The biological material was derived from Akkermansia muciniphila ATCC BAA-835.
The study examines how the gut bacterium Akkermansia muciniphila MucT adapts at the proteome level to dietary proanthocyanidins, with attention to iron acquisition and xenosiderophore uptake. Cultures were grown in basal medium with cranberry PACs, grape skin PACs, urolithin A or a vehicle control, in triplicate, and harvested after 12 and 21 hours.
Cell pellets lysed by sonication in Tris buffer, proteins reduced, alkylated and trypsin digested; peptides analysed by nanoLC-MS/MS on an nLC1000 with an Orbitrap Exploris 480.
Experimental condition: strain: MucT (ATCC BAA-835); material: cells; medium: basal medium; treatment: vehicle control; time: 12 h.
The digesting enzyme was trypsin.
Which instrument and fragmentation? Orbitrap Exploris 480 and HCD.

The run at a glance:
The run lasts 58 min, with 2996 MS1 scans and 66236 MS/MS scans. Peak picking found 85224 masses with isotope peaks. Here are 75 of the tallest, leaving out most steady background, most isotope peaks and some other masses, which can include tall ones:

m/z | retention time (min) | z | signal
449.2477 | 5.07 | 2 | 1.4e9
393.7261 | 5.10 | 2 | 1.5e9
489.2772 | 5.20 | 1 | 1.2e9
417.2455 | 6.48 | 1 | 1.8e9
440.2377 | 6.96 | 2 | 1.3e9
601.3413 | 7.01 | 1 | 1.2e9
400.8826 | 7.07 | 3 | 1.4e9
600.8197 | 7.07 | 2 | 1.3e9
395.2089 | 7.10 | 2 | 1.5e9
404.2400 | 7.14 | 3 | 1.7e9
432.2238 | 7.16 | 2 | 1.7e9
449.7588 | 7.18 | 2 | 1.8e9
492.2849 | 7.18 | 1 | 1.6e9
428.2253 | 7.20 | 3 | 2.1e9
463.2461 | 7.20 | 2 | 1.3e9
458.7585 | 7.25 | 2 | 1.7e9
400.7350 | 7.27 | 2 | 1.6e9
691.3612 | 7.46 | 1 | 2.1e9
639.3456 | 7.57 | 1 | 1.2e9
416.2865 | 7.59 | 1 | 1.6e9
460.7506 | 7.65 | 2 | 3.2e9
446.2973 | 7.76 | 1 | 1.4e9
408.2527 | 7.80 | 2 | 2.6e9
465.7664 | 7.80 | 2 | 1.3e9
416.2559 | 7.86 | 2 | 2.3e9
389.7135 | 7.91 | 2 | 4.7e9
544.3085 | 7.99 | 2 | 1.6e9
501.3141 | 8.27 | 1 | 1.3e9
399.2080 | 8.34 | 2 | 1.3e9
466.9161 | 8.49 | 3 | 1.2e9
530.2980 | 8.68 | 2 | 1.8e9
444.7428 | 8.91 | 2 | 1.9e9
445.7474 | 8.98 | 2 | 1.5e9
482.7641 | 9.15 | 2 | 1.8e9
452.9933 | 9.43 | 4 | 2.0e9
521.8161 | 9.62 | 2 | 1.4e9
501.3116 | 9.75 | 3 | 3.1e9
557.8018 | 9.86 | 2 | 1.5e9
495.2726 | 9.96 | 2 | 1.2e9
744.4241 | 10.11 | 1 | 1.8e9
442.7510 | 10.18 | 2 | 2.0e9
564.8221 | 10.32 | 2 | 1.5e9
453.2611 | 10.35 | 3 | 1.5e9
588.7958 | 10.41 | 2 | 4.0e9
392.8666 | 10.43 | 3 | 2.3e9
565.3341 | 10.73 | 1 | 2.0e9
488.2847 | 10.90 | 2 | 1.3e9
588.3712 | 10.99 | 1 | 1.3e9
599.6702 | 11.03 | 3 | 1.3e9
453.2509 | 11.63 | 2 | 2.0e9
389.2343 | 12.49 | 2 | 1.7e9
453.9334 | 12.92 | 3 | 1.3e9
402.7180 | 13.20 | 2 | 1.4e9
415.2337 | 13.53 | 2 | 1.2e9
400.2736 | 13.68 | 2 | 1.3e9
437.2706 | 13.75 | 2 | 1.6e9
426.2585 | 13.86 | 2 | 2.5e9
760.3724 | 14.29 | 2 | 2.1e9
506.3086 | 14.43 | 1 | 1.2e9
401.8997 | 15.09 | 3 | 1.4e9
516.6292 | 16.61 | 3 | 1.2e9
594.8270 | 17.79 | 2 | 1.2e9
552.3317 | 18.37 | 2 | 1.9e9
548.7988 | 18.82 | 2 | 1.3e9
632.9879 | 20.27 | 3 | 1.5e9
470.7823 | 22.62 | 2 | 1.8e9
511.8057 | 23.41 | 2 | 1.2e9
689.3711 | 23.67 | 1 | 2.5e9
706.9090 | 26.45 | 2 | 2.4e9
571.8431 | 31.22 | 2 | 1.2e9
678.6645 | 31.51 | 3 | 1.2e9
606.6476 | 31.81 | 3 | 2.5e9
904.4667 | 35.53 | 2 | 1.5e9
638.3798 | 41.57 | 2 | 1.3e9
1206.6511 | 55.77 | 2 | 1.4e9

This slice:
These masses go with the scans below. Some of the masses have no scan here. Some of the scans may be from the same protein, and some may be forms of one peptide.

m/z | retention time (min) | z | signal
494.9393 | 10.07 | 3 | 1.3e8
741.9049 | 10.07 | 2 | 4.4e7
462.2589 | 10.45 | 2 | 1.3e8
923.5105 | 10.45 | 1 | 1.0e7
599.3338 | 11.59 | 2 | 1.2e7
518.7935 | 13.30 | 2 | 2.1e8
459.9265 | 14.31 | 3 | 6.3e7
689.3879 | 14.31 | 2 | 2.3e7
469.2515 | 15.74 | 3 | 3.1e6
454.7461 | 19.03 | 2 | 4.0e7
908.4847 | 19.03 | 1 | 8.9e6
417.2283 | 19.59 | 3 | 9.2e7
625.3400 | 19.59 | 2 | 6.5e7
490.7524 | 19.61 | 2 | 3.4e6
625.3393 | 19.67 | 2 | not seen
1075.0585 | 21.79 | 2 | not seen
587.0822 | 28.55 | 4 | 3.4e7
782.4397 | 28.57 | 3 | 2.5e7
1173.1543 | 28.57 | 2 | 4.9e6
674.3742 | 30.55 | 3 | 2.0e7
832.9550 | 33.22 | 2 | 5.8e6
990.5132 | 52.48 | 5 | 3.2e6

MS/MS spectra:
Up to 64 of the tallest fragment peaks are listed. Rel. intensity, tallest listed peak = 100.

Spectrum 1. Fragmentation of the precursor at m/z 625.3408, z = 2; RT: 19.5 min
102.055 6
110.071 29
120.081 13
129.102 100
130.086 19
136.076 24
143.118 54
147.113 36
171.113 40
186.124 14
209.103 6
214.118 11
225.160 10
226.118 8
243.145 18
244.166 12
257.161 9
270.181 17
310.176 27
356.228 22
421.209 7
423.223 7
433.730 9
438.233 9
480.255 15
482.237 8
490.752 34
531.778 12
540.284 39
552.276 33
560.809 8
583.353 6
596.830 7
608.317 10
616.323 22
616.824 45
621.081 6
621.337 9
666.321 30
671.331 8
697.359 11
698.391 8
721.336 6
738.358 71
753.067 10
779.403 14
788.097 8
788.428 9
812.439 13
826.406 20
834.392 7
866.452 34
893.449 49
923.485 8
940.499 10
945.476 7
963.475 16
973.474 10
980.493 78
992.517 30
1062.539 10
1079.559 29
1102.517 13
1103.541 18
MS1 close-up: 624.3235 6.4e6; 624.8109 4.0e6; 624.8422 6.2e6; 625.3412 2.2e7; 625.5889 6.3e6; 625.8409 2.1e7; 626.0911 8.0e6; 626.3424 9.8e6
Best candidate: GLVNKWNQYK - 99%
Assignments:
- y1-H2O, 129.102
- y1-NH3, 130.086
- Y immonium, 136.076
- a2, 143.118
- y1, 147.113
- b2, 171.113
- internal-VN-CO, 186.124
- internal-VN, 214.118
- internal-NK, 243.145
- b3, 270.181
- y2, 310.176
- y3-NH3, 421.209
- y6(2+), 433.730
- y3, 438.233
- y7-NH3(2+), 482.237
- y7(2+), 490.752
- y8-NH3(2+), 531.778
- y8(2+), 540.284
- y4, 552.276
- y9(2+), 596.830
- parent-NH3(2+), 616.824
- b6, 698.391
- y5-NH3, 721.336
- y5, 738.358
- b7, 812.439
- y6, 866.452
- b8, 940.499
- y7-NH3, 963.475
- y7, 980.493
- y8-NH3, 1062.539
- y8, 1079.559

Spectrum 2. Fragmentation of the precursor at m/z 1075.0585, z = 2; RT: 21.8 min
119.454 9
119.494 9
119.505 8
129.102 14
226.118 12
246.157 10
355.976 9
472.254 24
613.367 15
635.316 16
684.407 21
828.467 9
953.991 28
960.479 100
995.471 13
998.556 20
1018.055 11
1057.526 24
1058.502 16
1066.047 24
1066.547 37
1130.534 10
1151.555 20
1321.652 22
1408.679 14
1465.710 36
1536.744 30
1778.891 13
Best candidate: NKKELAGSGIGVTMQYPEAR - 99%
Assignments:
- b2-NH3, 226.118
- y2, 246.157
- y4, 472.254
- b5, 613.367
- y5, 635.316
- b6, 684.407
- b8, 828.467
- y18(2+), 953.991
- y8, 995.471
- b10, 998.556
- y19(2+), 1018.055
- parent-H2O(2+), 1066.047
- parent-NH3(2+), 1066.547
- y10, 1151.555
- y12, 1321.652
- y13, 1408.679
- y14, 1465.710
- y15, 1536.744
- y17, 1778.891

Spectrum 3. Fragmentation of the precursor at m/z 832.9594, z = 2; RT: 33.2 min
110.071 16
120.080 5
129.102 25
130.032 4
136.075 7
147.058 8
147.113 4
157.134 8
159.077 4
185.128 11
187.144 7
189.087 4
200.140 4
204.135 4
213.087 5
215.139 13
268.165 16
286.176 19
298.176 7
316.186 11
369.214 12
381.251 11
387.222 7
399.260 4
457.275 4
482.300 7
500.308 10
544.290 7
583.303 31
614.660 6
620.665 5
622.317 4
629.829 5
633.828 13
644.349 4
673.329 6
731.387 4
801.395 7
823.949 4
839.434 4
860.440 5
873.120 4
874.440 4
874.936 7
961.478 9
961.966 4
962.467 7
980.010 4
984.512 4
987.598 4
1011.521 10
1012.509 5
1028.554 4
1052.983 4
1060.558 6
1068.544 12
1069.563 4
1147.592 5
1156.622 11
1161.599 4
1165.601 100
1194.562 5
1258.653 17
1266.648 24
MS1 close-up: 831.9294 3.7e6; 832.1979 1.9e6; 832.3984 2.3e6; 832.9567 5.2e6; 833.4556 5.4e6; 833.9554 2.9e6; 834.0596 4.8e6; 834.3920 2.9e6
Best candidate: AITITPGPIQEGPWGK - 90%
Assignments:
- y1-H2O, 129.102
- y1, 147.113
- a2, 157.134
- b2, 185.128
- internal-IT-CO, 187.144
- y2, 204.135
- internal-IT, 215.139
- b3-H2O, 268.165
- b3, 286.176
- internal-TIT-H2O, 298.176
- internal-TIT, 316.186
- internal-ITPG, 369.214
- b4-H2O, 381.251
- b4, 399.260
- b5-H2O, 482.300
- b5, 500.308
- y5, 544.290
- y11(2+), 583.303
- internal-PGPIQE, 622.317
- y12(2+), 633.828
- y6, 673.329
- y7, 801.395
- parent-H2O(2+), 823.949
- y9, 1011.521
- y10, 1068.544
- y11-H2O, 1147.592
- y11, 1165.601
- y12, 1266.648
Likely co-fragmented peptide: SAAKVEVDTTVKNTTDKAVIPTVTEEILDGGK [z=4] - b2 159.077, b5 457.275, y8 860.440, y9 961.478, y10 1060.558, y11 1161.599, y12 1258.653

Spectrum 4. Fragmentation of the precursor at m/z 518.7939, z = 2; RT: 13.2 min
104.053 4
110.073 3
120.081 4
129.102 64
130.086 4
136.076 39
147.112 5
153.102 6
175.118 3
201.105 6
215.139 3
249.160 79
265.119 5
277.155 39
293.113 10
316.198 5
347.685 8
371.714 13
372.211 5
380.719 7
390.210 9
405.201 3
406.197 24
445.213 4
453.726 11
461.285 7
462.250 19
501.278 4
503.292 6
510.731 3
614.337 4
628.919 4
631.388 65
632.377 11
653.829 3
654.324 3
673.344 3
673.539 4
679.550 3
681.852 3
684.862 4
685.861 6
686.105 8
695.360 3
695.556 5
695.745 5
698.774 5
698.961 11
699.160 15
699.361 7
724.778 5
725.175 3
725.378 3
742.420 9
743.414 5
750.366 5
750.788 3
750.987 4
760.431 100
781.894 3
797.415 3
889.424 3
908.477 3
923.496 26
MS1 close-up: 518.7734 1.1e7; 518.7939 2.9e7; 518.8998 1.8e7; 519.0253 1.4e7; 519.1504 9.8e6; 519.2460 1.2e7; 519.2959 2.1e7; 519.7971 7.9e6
Best candidate: LYELGGTRK - 99%
Assignments:
- y1-H2O, 129.102
- y1-NH3, 130.086
- Y immonium, 136.076
- y1, 147.112
- a2, 249.160
- internal-YE-CO, 265.119
- b2, 277.155
- internal-YE, 293.113
- y6(2+), 316.198
- y7-H2O(2+), 371.714
- y7(2+), 380.719
- b3, 406.197
- y4, 461.285
- y8(2+), 462.250
- y6, 631.388
- y7-H2O, 742.420
- y7, 760.431
- y8, 923.496

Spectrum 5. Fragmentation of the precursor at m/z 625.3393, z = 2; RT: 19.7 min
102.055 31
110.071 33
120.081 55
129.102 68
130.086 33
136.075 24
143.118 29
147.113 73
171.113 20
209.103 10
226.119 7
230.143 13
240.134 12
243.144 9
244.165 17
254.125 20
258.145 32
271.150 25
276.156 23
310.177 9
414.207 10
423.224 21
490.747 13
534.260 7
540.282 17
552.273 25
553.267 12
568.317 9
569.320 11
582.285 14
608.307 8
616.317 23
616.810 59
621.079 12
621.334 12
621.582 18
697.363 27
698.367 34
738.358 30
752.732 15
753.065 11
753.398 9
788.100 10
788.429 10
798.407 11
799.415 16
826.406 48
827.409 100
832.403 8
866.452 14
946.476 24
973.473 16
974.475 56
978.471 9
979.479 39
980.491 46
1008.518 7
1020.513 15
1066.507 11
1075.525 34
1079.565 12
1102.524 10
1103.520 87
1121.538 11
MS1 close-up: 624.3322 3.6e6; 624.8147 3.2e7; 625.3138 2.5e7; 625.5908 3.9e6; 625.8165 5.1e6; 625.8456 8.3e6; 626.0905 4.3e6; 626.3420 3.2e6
The same precursor as scan 1 and at about the same time. Recurring here: scan 1's y2, y4, y5, y6, y7, y7(2+), y8 and y8(2+).
Best candidate: GLVNKWNQYK - 99%
Assignments:
- y1-H2O, 129.102
- y1-NH3, 130.086
- Y immonium, 136.075
- a2, 143.118
- y1, 147.113
- b2, 171.113
- y2, 310.177
- y7(2+), 490.747
- y8(2+), 540.282
- y4, 552.273
- y5, 738.358
- y6, 866.452
- y7, 980.491
- y8, 1079.565

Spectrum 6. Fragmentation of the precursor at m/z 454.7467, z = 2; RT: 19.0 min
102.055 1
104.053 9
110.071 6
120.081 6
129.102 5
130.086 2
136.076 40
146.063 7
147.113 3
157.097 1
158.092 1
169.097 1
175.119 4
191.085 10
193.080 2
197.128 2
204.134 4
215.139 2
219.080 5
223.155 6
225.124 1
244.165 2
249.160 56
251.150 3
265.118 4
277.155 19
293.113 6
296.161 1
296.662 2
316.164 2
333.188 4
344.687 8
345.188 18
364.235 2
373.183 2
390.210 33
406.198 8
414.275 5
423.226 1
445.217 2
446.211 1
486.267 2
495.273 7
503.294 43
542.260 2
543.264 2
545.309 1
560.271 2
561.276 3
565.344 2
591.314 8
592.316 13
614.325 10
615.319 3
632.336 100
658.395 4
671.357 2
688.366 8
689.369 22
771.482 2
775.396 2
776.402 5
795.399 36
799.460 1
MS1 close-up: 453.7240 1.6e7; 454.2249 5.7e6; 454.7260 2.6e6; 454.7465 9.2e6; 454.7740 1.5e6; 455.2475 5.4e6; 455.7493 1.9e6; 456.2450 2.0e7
Against scan 4, the neutral mass is about 128.09 Da lighter. Recurring here: that scan's b2 and b3. Moved by the same mass: that scan's y4 to 333.188 (y3 here), y6 to 503.294 (y5 here), y7 to 632.336 (y6 here), y8 to 795.399 (y7 here).
Best candidate: LYELGGTR - 99%
Assignments:
- E immonium, 102.055
- Y immonium, 136.076
- y1-NH3, 158.092
- y1, 175.119
- a2, 249.160
- internal-YE-CO, 265.118
- b2, 277.155
- internal-YE, 293.113
- y3-NH3, 316.164
- y3, 333.188
- y4-NH3, 373.183
- y4, 390.210
- b3, 406.198
- y5-NH3, 486.267
- y5, 503.294
- y6-H2O, 614.325
- b6-H2O, 615.319
- y6, 632.336
- y7, 795.399
Likely co-fragmented peptide: HILMPIGK [z=2] - y1 147.113, y2 204.134, b2 251.150, b3 364.235, b4 495.273, y5 545.309, y6 658.395, y7 771.482

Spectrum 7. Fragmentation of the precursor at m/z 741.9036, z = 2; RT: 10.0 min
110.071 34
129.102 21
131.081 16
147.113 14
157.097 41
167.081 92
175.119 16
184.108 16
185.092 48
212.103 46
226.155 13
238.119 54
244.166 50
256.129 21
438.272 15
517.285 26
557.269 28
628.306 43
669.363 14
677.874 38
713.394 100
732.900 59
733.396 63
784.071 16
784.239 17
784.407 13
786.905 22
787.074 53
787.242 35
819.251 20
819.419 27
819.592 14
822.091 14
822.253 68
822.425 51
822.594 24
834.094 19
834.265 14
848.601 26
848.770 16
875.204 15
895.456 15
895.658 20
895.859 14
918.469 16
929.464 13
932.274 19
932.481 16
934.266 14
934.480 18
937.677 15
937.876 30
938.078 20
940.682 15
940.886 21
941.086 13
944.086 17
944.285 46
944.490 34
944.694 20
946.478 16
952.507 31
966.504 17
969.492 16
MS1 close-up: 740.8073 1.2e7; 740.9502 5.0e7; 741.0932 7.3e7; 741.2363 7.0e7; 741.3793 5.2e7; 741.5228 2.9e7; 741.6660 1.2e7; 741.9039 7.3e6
Best candidate: GAPVLVKGEDGRER - 90%
Assignments:
- y1, 175.119
- b5, 438.272
- y4, 517.285
- y12-NH3(2+), 669.363
- y12(2+), 677.874
- y13(2+), 713.394
- parent-H2O(2+), 732.900
- parent-NH3(2+), 733.396
- y8, 946.478

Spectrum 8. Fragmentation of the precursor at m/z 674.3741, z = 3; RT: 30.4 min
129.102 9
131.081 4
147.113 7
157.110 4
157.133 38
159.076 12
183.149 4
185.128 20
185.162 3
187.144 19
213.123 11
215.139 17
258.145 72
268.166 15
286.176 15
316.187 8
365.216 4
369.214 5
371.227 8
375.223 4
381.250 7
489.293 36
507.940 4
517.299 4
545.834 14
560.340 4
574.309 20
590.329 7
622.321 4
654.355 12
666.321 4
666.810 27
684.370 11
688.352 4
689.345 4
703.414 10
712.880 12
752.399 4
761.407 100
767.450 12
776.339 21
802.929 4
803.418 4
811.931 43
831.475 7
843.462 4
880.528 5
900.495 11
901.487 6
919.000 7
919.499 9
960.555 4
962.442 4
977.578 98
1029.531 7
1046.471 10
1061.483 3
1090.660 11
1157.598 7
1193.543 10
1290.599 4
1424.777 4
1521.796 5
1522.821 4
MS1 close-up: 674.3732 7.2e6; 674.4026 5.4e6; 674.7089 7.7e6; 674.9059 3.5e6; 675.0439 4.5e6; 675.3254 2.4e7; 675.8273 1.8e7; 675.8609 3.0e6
Compared with scan 3, the neutral mass is about 356.20 Da heavier. Recurring here: that scan's b2, b3 and y1. Shifted by that mass: scan 3's y2 to 560.340 (y5 here), y5 to 900.495 (y8 here), y6 to 1029.531 (y9 here), y7 to 1157.598 (y10 here), y11 to 1521.796 (y14 here).
Best candidate: AITITPGPIQEGPWGKVEK - 99%
Assignments:
- y1-H2O, 129.102
- y1, 147.113
- a2, 157.133
- b2, 185.128
- internal-IT-CO, 187.144
- internal-IT, 215.139
- y2-H2O, 258.145
- b3-H2O, 268.166
- b3, 286.176
- internal-TIT, 316.187
- internal-PGPI, 365.216
- internal-ITPG, 369.214
- y3, 375.223
- b4-H2O, 381.250
- y5, 560.340
- internal-PGPIQE, 622.321
- y12(2+), 684.370
- y13(2+), 712.880
- y14-H2O(2+), 752.399
- y14(2+), 761.407
- y15-H2O(2+), 802.929
- y15-NH3(2+), 803.418
- y15(2+), 811.931
- y8, 900.495
- y17(2+), 919.000
- y17(2+) M+1, 919.499
- y9, 1029.531
- y10, 1157.598
- y14, 1521.796
Likely co-fragmented peptide: SAVLPILHEIQK [z=2] - b2 159.076, b4 371.227, y4 517.299, y5 654.355, y7 880.528, b9 960.555, y8 977.578, y9 1090.660

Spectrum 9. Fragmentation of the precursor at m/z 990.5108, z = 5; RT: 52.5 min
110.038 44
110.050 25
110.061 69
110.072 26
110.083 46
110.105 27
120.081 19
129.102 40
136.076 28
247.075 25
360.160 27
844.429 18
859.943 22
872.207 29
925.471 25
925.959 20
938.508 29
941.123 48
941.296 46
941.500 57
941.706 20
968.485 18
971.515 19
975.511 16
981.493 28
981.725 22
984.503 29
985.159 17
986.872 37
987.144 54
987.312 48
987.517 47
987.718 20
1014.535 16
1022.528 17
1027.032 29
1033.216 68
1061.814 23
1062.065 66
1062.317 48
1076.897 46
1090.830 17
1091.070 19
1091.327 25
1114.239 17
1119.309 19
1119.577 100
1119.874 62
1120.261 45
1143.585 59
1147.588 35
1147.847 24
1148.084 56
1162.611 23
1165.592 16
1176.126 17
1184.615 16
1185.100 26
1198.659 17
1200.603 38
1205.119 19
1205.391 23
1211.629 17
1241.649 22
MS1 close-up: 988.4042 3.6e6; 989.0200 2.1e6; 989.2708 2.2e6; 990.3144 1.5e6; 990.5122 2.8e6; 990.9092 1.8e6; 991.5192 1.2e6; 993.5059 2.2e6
Best candidate: no confident match

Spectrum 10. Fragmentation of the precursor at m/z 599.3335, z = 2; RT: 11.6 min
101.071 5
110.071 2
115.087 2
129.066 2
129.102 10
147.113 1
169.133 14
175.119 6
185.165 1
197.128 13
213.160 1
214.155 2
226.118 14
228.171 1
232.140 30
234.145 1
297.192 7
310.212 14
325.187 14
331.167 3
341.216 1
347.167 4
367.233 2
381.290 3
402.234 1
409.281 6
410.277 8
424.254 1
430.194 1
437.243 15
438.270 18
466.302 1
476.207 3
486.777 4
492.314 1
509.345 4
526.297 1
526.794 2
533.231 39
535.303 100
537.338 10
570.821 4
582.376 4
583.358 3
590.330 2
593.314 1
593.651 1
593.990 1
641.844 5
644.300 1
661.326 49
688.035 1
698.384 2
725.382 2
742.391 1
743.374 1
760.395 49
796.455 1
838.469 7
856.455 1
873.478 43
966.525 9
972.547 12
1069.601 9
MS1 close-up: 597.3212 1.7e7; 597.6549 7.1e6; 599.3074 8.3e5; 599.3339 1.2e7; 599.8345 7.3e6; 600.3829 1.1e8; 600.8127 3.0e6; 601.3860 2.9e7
Compared with scan 7, this peptide measures about 285.14 Da lighter. Shared peaks include that scan's b5 and y1. Moved by the same mass, divided by the ion's charge: that scan's y4 to 232.140 (y2 here), y8 to 661.326 (y6 here), y12(2+) to 535.303 (y10(2+) here), y13(2+) to 570.821 (y11(2+) here).
Best candidate: GAPVLVKGEDGR - 99%
Assignments:
- a2, 101.071
- b2, 129.066
- internal-PV-CO, 169.133
- y1, 175.119
- internal-VL-CO, 185.165
- internal-PV, 197.128
- internal-VL, 213.160
- b3, 226.118
- internal-VK, 228.171
- y2, 232.140
- a4, 297.192
- internal-PVL, 310.212
- b4, 325.187
- y6(2+), 331.167
- y3, 347.167
- internal-PVLV, 409.281
- a5, 410.277
- internal-KGED, 430.194
- y8(2+), 437.243
- b5, 438.270
- y4, 476.207
- y9(2+), 486.777
- a6, 509.345
- y10-H2O(2+), 526.297
- y10-NH3(2+), 526.794
- y5, 533.231
- y10(2+), 535.303
- b6, 537.338
- y11(2+), 570.821
- parent-H2O(2+), 590.330
- y6-NH3, 644.300
- y6, 661.326
- y7-H2O, 742.391
- y7-NH3, 743.374
- y7, 760.395
- y8-NH3, 856.455
- y8, 873.478
- b10, 966.525
- y9, 972.547
- y10, 1069.601

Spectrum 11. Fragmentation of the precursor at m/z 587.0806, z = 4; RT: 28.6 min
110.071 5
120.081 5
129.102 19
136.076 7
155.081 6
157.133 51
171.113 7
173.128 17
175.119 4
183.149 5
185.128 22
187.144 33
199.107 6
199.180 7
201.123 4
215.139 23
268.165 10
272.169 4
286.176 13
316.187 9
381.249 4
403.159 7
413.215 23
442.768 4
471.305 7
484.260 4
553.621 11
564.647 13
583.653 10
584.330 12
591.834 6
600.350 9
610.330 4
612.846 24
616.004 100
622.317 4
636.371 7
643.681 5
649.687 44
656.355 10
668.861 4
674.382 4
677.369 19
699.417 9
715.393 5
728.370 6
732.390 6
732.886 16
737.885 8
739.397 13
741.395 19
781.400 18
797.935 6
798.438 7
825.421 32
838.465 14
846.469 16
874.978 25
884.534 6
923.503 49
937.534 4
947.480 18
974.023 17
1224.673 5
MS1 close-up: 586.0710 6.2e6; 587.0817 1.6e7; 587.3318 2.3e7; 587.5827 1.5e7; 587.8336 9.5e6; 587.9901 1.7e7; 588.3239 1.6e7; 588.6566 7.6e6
Relative to scan 8, this peptide measures about 324.19 Da heavier. Recurring here: that scan's b2 and b3. Moved by the same mass, divided by the ion's charge: scan 8's y1 to 471.305 (y4 here), y3 to 699.417 (y6 here), y5 to 884.534 (y8 here), y8 to 1224.673 (y11 here), y12(2+) to 846.469 (y15(2+) here).
Best candidate: AITITPGPIQEGPWGKVEKAPR - 99%
Assignments:
- internal-PG, 155.081
- a2, 157.133
- internal-TP-CO, 171.113
- y1, 175.119
- b2, 185.128
- internal-IT-CO, 187.144
- internal-TP, 199.107
- internal-IT, 215.139
- b3-H2O, 268.165
- y2, 272.169
- b3, 286.176
- internal-TIT, 316.187
- b4-H2O, 381.249
- y8(2+), 442.768
- y4, 471.305
- y15(3+), 564.647
- y16(3+), 583.653
- y10(2+), 584.330
- y5, 600.350
- y11(2+), 612.846
- y17(3+), 616.004
- internal-PGPIQE, 622.317
- b7-H2O, 636.371
- y18(3+), 649.687
- y12-NH3(2+), 668.861
- y12(2+), 677.369
- y6, 699.417
- y13-H2O(2+), 732.390
- y13-NH3(2+), 732.886
- y13(2+), 741.395
- y14(2+), 797.935
- y14(2+) M+1, 798.438
- y15(2+), 846.469
- y16(2+), 874.978
- y8, 884.534
- y17(2+), 923.503
- y18(2+), 974.023
- y11, 1224.673
Likely co-fragmented peptide: ADKPLDVVVPNLDNPR [z=3] - y6 728.370, b7 739.397, y7 825.421, b8 838.465, b9 937.534

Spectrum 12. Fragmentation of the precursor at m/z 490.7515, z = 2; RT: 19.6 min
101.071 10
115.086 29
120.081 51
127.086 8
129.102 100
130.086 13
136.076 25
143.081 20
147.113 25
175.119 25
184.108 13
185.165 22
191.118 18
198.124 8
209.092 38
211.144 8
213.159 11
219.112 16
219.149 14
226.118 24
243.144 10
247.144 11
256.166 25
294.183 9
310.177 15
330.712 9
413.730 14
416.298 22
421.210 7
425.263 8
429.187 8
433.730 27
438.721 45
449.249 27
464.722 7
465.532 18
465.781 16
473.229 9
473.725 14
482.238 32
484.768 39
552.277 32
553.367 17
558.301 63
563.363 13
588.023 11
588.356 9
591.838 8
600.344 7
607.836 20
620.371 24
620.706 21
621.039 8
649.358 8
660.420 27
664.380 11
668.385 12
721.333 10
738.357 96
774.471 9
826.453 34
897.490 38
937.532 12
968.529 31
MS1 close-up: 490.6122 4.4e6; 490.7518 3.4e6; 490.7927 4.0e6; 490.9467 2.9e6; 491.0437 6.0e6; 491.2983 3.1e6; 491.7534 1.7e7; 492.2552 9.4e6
Compared with scan 5, this peptide measures about 269.18 Da lighter. Recurring here: scan 5's y1, y2, y4 and y5.
Best candidate: NKWNQYK - 99%
Assignments:
- Q immonium, 101.071
- y1-H2O, 129.102
- y1-NH3, 130.086
- Y immonium, 136.076
- y1, 147.113
- b2-NH3, 226.118
- b2, 243.144
- y2, 310.177
- y3-NH3, 421.210
- internal-WNQ, 429.187
- y6(2+), 433.730
- parent-NH3(2+), 482.238
- y4, 552.277
- y5-NH3, 721.333
- y5, 738.357

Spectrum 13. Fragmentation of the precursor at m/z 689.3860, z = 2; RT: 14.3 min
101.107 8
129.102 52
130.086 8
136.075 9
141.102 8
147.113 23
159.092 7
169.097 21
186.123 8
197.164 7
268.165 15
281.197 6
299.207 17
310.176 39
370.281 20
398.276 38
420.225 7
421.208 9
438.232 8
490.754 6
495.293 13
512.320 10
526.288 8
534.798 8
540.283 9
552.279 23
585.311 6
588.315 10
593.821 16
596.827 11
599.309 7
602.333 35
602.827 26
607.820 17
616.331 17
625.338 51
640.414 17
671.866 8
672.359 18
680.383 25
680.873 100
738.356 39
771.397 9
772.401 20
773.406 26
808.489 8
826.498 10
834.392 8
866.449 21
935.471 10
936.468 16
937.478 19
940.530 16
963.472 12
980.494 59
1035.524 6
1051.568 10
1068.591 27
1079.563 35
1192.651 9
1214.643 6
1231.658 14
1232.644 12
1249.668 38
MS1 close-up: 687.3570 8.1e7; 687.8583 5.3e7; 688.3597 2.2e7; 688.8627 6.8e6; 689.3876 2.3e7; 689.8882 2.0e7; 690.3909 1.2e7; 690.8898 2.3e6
Relative to scan 1, the neutral mass is about 128.09 Da heavier. The peaks in common include that scan's y4, y5, y6, y7, y7(2+), y8, y8(2+) and y9(2+). Moved by the same mass: that scan's b2 to 299.207 (b3 here), b3 to 398.276 (b4 here), b6 to 826.498 (b7 here), b7 to 940.530 (b8 here), b8 to 1068.591 (b9 here).
Best candidate: KGLVNKWNQYK - 99%
Assignments:
- a1, 101.107
- y1-H2O, 129.102
- y1-NH3, 130.086
- Y immonium, 136.075
- y1, 147.113
- W immonium, 159.092
- b2-NH3, 169.097
- b2, 186.123
- b3-H2O, 281.197
- b3, 299.207
- y2, 310.176
- a4, 370.281
- b4, 398.276
- y3-H2O, 420.225
- y3-NH3, 421.208
- y3, 438.232
- y7(2+), 490.754
- b5-NH3, 495.293
- b5, 512.320
- b9-NH3(2+), 526.288
- b9(2+), 534.798
- y8(2+), 540.283
- y4, 552.279
- y9-NH3(2+), 588.315
- y9(2+), 596.827
- b10-NH3(2+), 607.820
- b10(2+), 616.331
- y10(2+), 625.338
- b6, 640.414
- parent-H2O(2+), 680.383
- parent-NH3(2+), 680.873
- y5, 738.356
- b7-H2O, 808.489
- b7, 826.498
- y6, 866.449
- b8, 940.530
- y7-NH3, 963.472
- y7, 980.494
- b9-NH3, 1051.568
- b9, 1068.591
- y8, 1079.563
- y9, 1192.651
- b10-NH3, 1214.643
- b10, 1231.658
- y10-NH3, 1232.644
- y10, 1249.668

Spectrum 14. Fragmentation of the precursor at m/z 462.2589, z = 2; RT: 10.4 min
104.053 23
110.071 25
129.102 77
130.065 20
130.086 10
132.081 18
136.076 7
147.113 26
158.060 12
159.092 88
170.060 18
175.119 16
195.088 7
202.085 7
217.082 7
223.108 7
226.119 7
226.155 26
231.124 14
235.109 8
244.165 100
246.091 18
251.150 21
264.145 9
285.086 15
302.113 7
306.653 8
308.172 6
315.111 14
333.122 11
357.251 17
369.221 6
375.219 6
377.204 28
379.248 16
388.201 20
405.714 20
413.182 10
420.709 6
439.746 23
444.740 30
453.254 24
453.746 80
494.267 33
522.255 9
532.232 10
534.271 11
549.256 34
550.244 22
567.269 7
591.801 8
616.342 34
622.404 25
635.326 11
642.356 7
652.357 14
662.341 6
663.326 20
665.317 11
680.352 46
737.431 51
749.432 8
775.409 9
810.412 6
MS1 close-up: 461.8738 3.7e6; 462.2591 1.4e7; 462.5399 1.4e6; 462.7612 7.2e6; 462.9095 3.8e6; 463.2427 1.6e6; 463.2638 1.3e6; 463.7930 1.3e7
Best candidate: WDKHLPK - 99%
Assignments:
- H immonium, 110.071
- y1-H2O, 129.102
- y1-NH3, 130.086
- y1, 147.113
- W immonium, 159.092
- y2-H2O, 226.155
- y2, 244.165
- internal-HL, 251.150
- b2, 302.113
- y3, 357.251
- y6(2+), 369.221
- internal-KHL, 379.248
- b3-NH3, 413.182
- parent-H2O(2+), 453.254
- parent-NH3(2+), 453.746
- b4-H2O, 549.256
- b4-NH3, 550.244
- b4, 567.269
- y5, 622.404
- a5, 652.357
- b5-H2O, 662.341
- b5-NH3, 663.326
- b5, 680.352
- y6, 737.431

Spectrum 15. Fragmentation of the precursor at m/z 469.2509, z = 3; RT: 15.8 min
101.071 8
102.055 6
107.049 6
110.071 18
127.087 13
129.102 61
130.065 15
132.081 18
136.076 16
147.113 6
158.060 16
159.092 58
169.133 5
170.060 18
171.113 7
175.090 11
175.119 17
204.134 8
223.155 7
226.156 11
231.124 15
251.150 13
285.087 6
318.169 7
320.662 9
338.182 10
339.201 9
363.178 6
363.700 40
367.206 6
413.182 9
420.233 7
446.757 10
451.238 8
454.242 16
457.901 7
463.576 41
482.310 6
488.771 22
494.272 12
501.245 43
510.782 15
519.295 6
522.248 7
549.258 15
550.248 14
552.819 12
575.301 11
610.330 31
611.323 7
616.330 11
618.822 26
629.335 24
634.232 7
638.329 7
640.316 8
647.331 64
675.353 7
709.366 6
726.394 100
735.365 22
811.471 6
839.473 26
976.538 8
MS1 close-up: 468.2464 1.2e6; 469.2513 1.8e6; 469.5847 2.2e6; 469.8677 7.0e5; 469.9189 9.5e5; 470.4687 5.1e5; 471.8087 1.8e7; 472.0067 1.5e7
Relative to scan 14, this peptide measures about 482.23 Da heavier. Shifted by that mass, divided by the ion's charge: scan 14's y1 to 629.335 (y4 here), y2 to 726.394 (y5 here), y3 to 839.473 (y6 here), y6(2+) to 610.330 (y9(2+) here).
Best candidate: WDKHLPKYYR - 99%
Assignments:
- H immonium, 110.071
- Y immonium, 136.076
- W immonium, 159.092
- y1, 175.119
- internal-HL-CO, 223.155
- internal-PK, 226.156
- internal-HL, 251.150
- y2, 338.182
- y5(2+), 363.700
- b3-NH3, 413.182
- parent-NH3(3+), 463.576
- y7(2+), 488.771
- internal-DKHL, 494.272
- y3, 501.245
- b4-H2O, 549.258
- y8(2+), 552.819
- y9(2+), 610.330
- y4, 629.335
- y5-NH3, 709.366
- y5, 726.394
- y6, 839.473
- y7, 976.538

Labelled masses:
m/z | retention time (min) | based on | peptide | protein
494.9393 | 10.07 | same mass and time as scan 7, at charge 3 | GAPVLVKGEDGRER | nuoI
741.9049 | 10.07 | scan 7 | GAPVLVKGEDGRER | nuoI
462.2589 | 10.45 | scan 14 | WDKHLPK | nuoI
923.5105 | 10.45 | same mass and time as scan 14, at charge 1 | WDKHLPK | nuoI
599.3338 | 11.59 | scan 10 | GAPVLVKGEDGR | nuoI
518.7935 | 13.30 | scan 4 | LYELGGTRK | nuoI
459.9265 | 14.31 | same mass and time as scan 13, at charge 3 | KGLVNKWNQYK | nuoI
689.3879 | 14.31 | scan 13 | KGLVNKWNQYK | nuoI
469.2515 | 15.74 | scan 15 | WDKHLPKYYR | nuoI
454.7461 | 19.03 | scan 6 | LYELGGTR | nuoI
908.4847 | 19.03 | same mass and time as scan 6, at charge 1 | LYELGGTR | nuoI
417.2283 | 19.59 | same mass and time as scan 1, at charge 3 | GLVNKWNQYK | nuoI
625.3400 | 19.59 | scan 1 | GLVNKWNQYK | nuoI
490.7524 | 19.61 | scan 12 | NKWNQYK | nuoI
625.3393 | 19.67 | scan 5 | GLVNKWNQYK | nuoI
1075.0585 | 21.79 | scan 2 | NKKELAGSGIGVTMQYPEAR | nuoI
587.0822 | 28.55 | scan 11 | AITITPGPIQEGPWGKVEKAPR | nuoI
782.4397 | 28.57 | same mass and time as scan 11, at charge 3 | AITITPGPIQEGPWGKVEKAPR | nuoI
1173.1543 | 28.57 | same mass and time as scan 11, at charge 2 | AITITPGPIQEGPWGKVEKAPR | nuoI
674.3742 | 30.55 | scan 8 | AITITPGPIQEGPWGKVEK | nuoI
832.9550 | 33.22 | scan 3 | AITITPGPIQEGPWGK | nuoI
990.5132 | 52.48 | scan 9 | unknown | -

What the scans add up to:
- Scans 1, 2, 3, 4, 5, 6, 7, 8, 10, 11, 12, 13, 14 and 15: 13 peptides of NADH-quinone oxidoreductase subunit I (nuoI, B2ULY5). These scans cover residues 43-86, 101-122 and 169-187 of its 187 residues.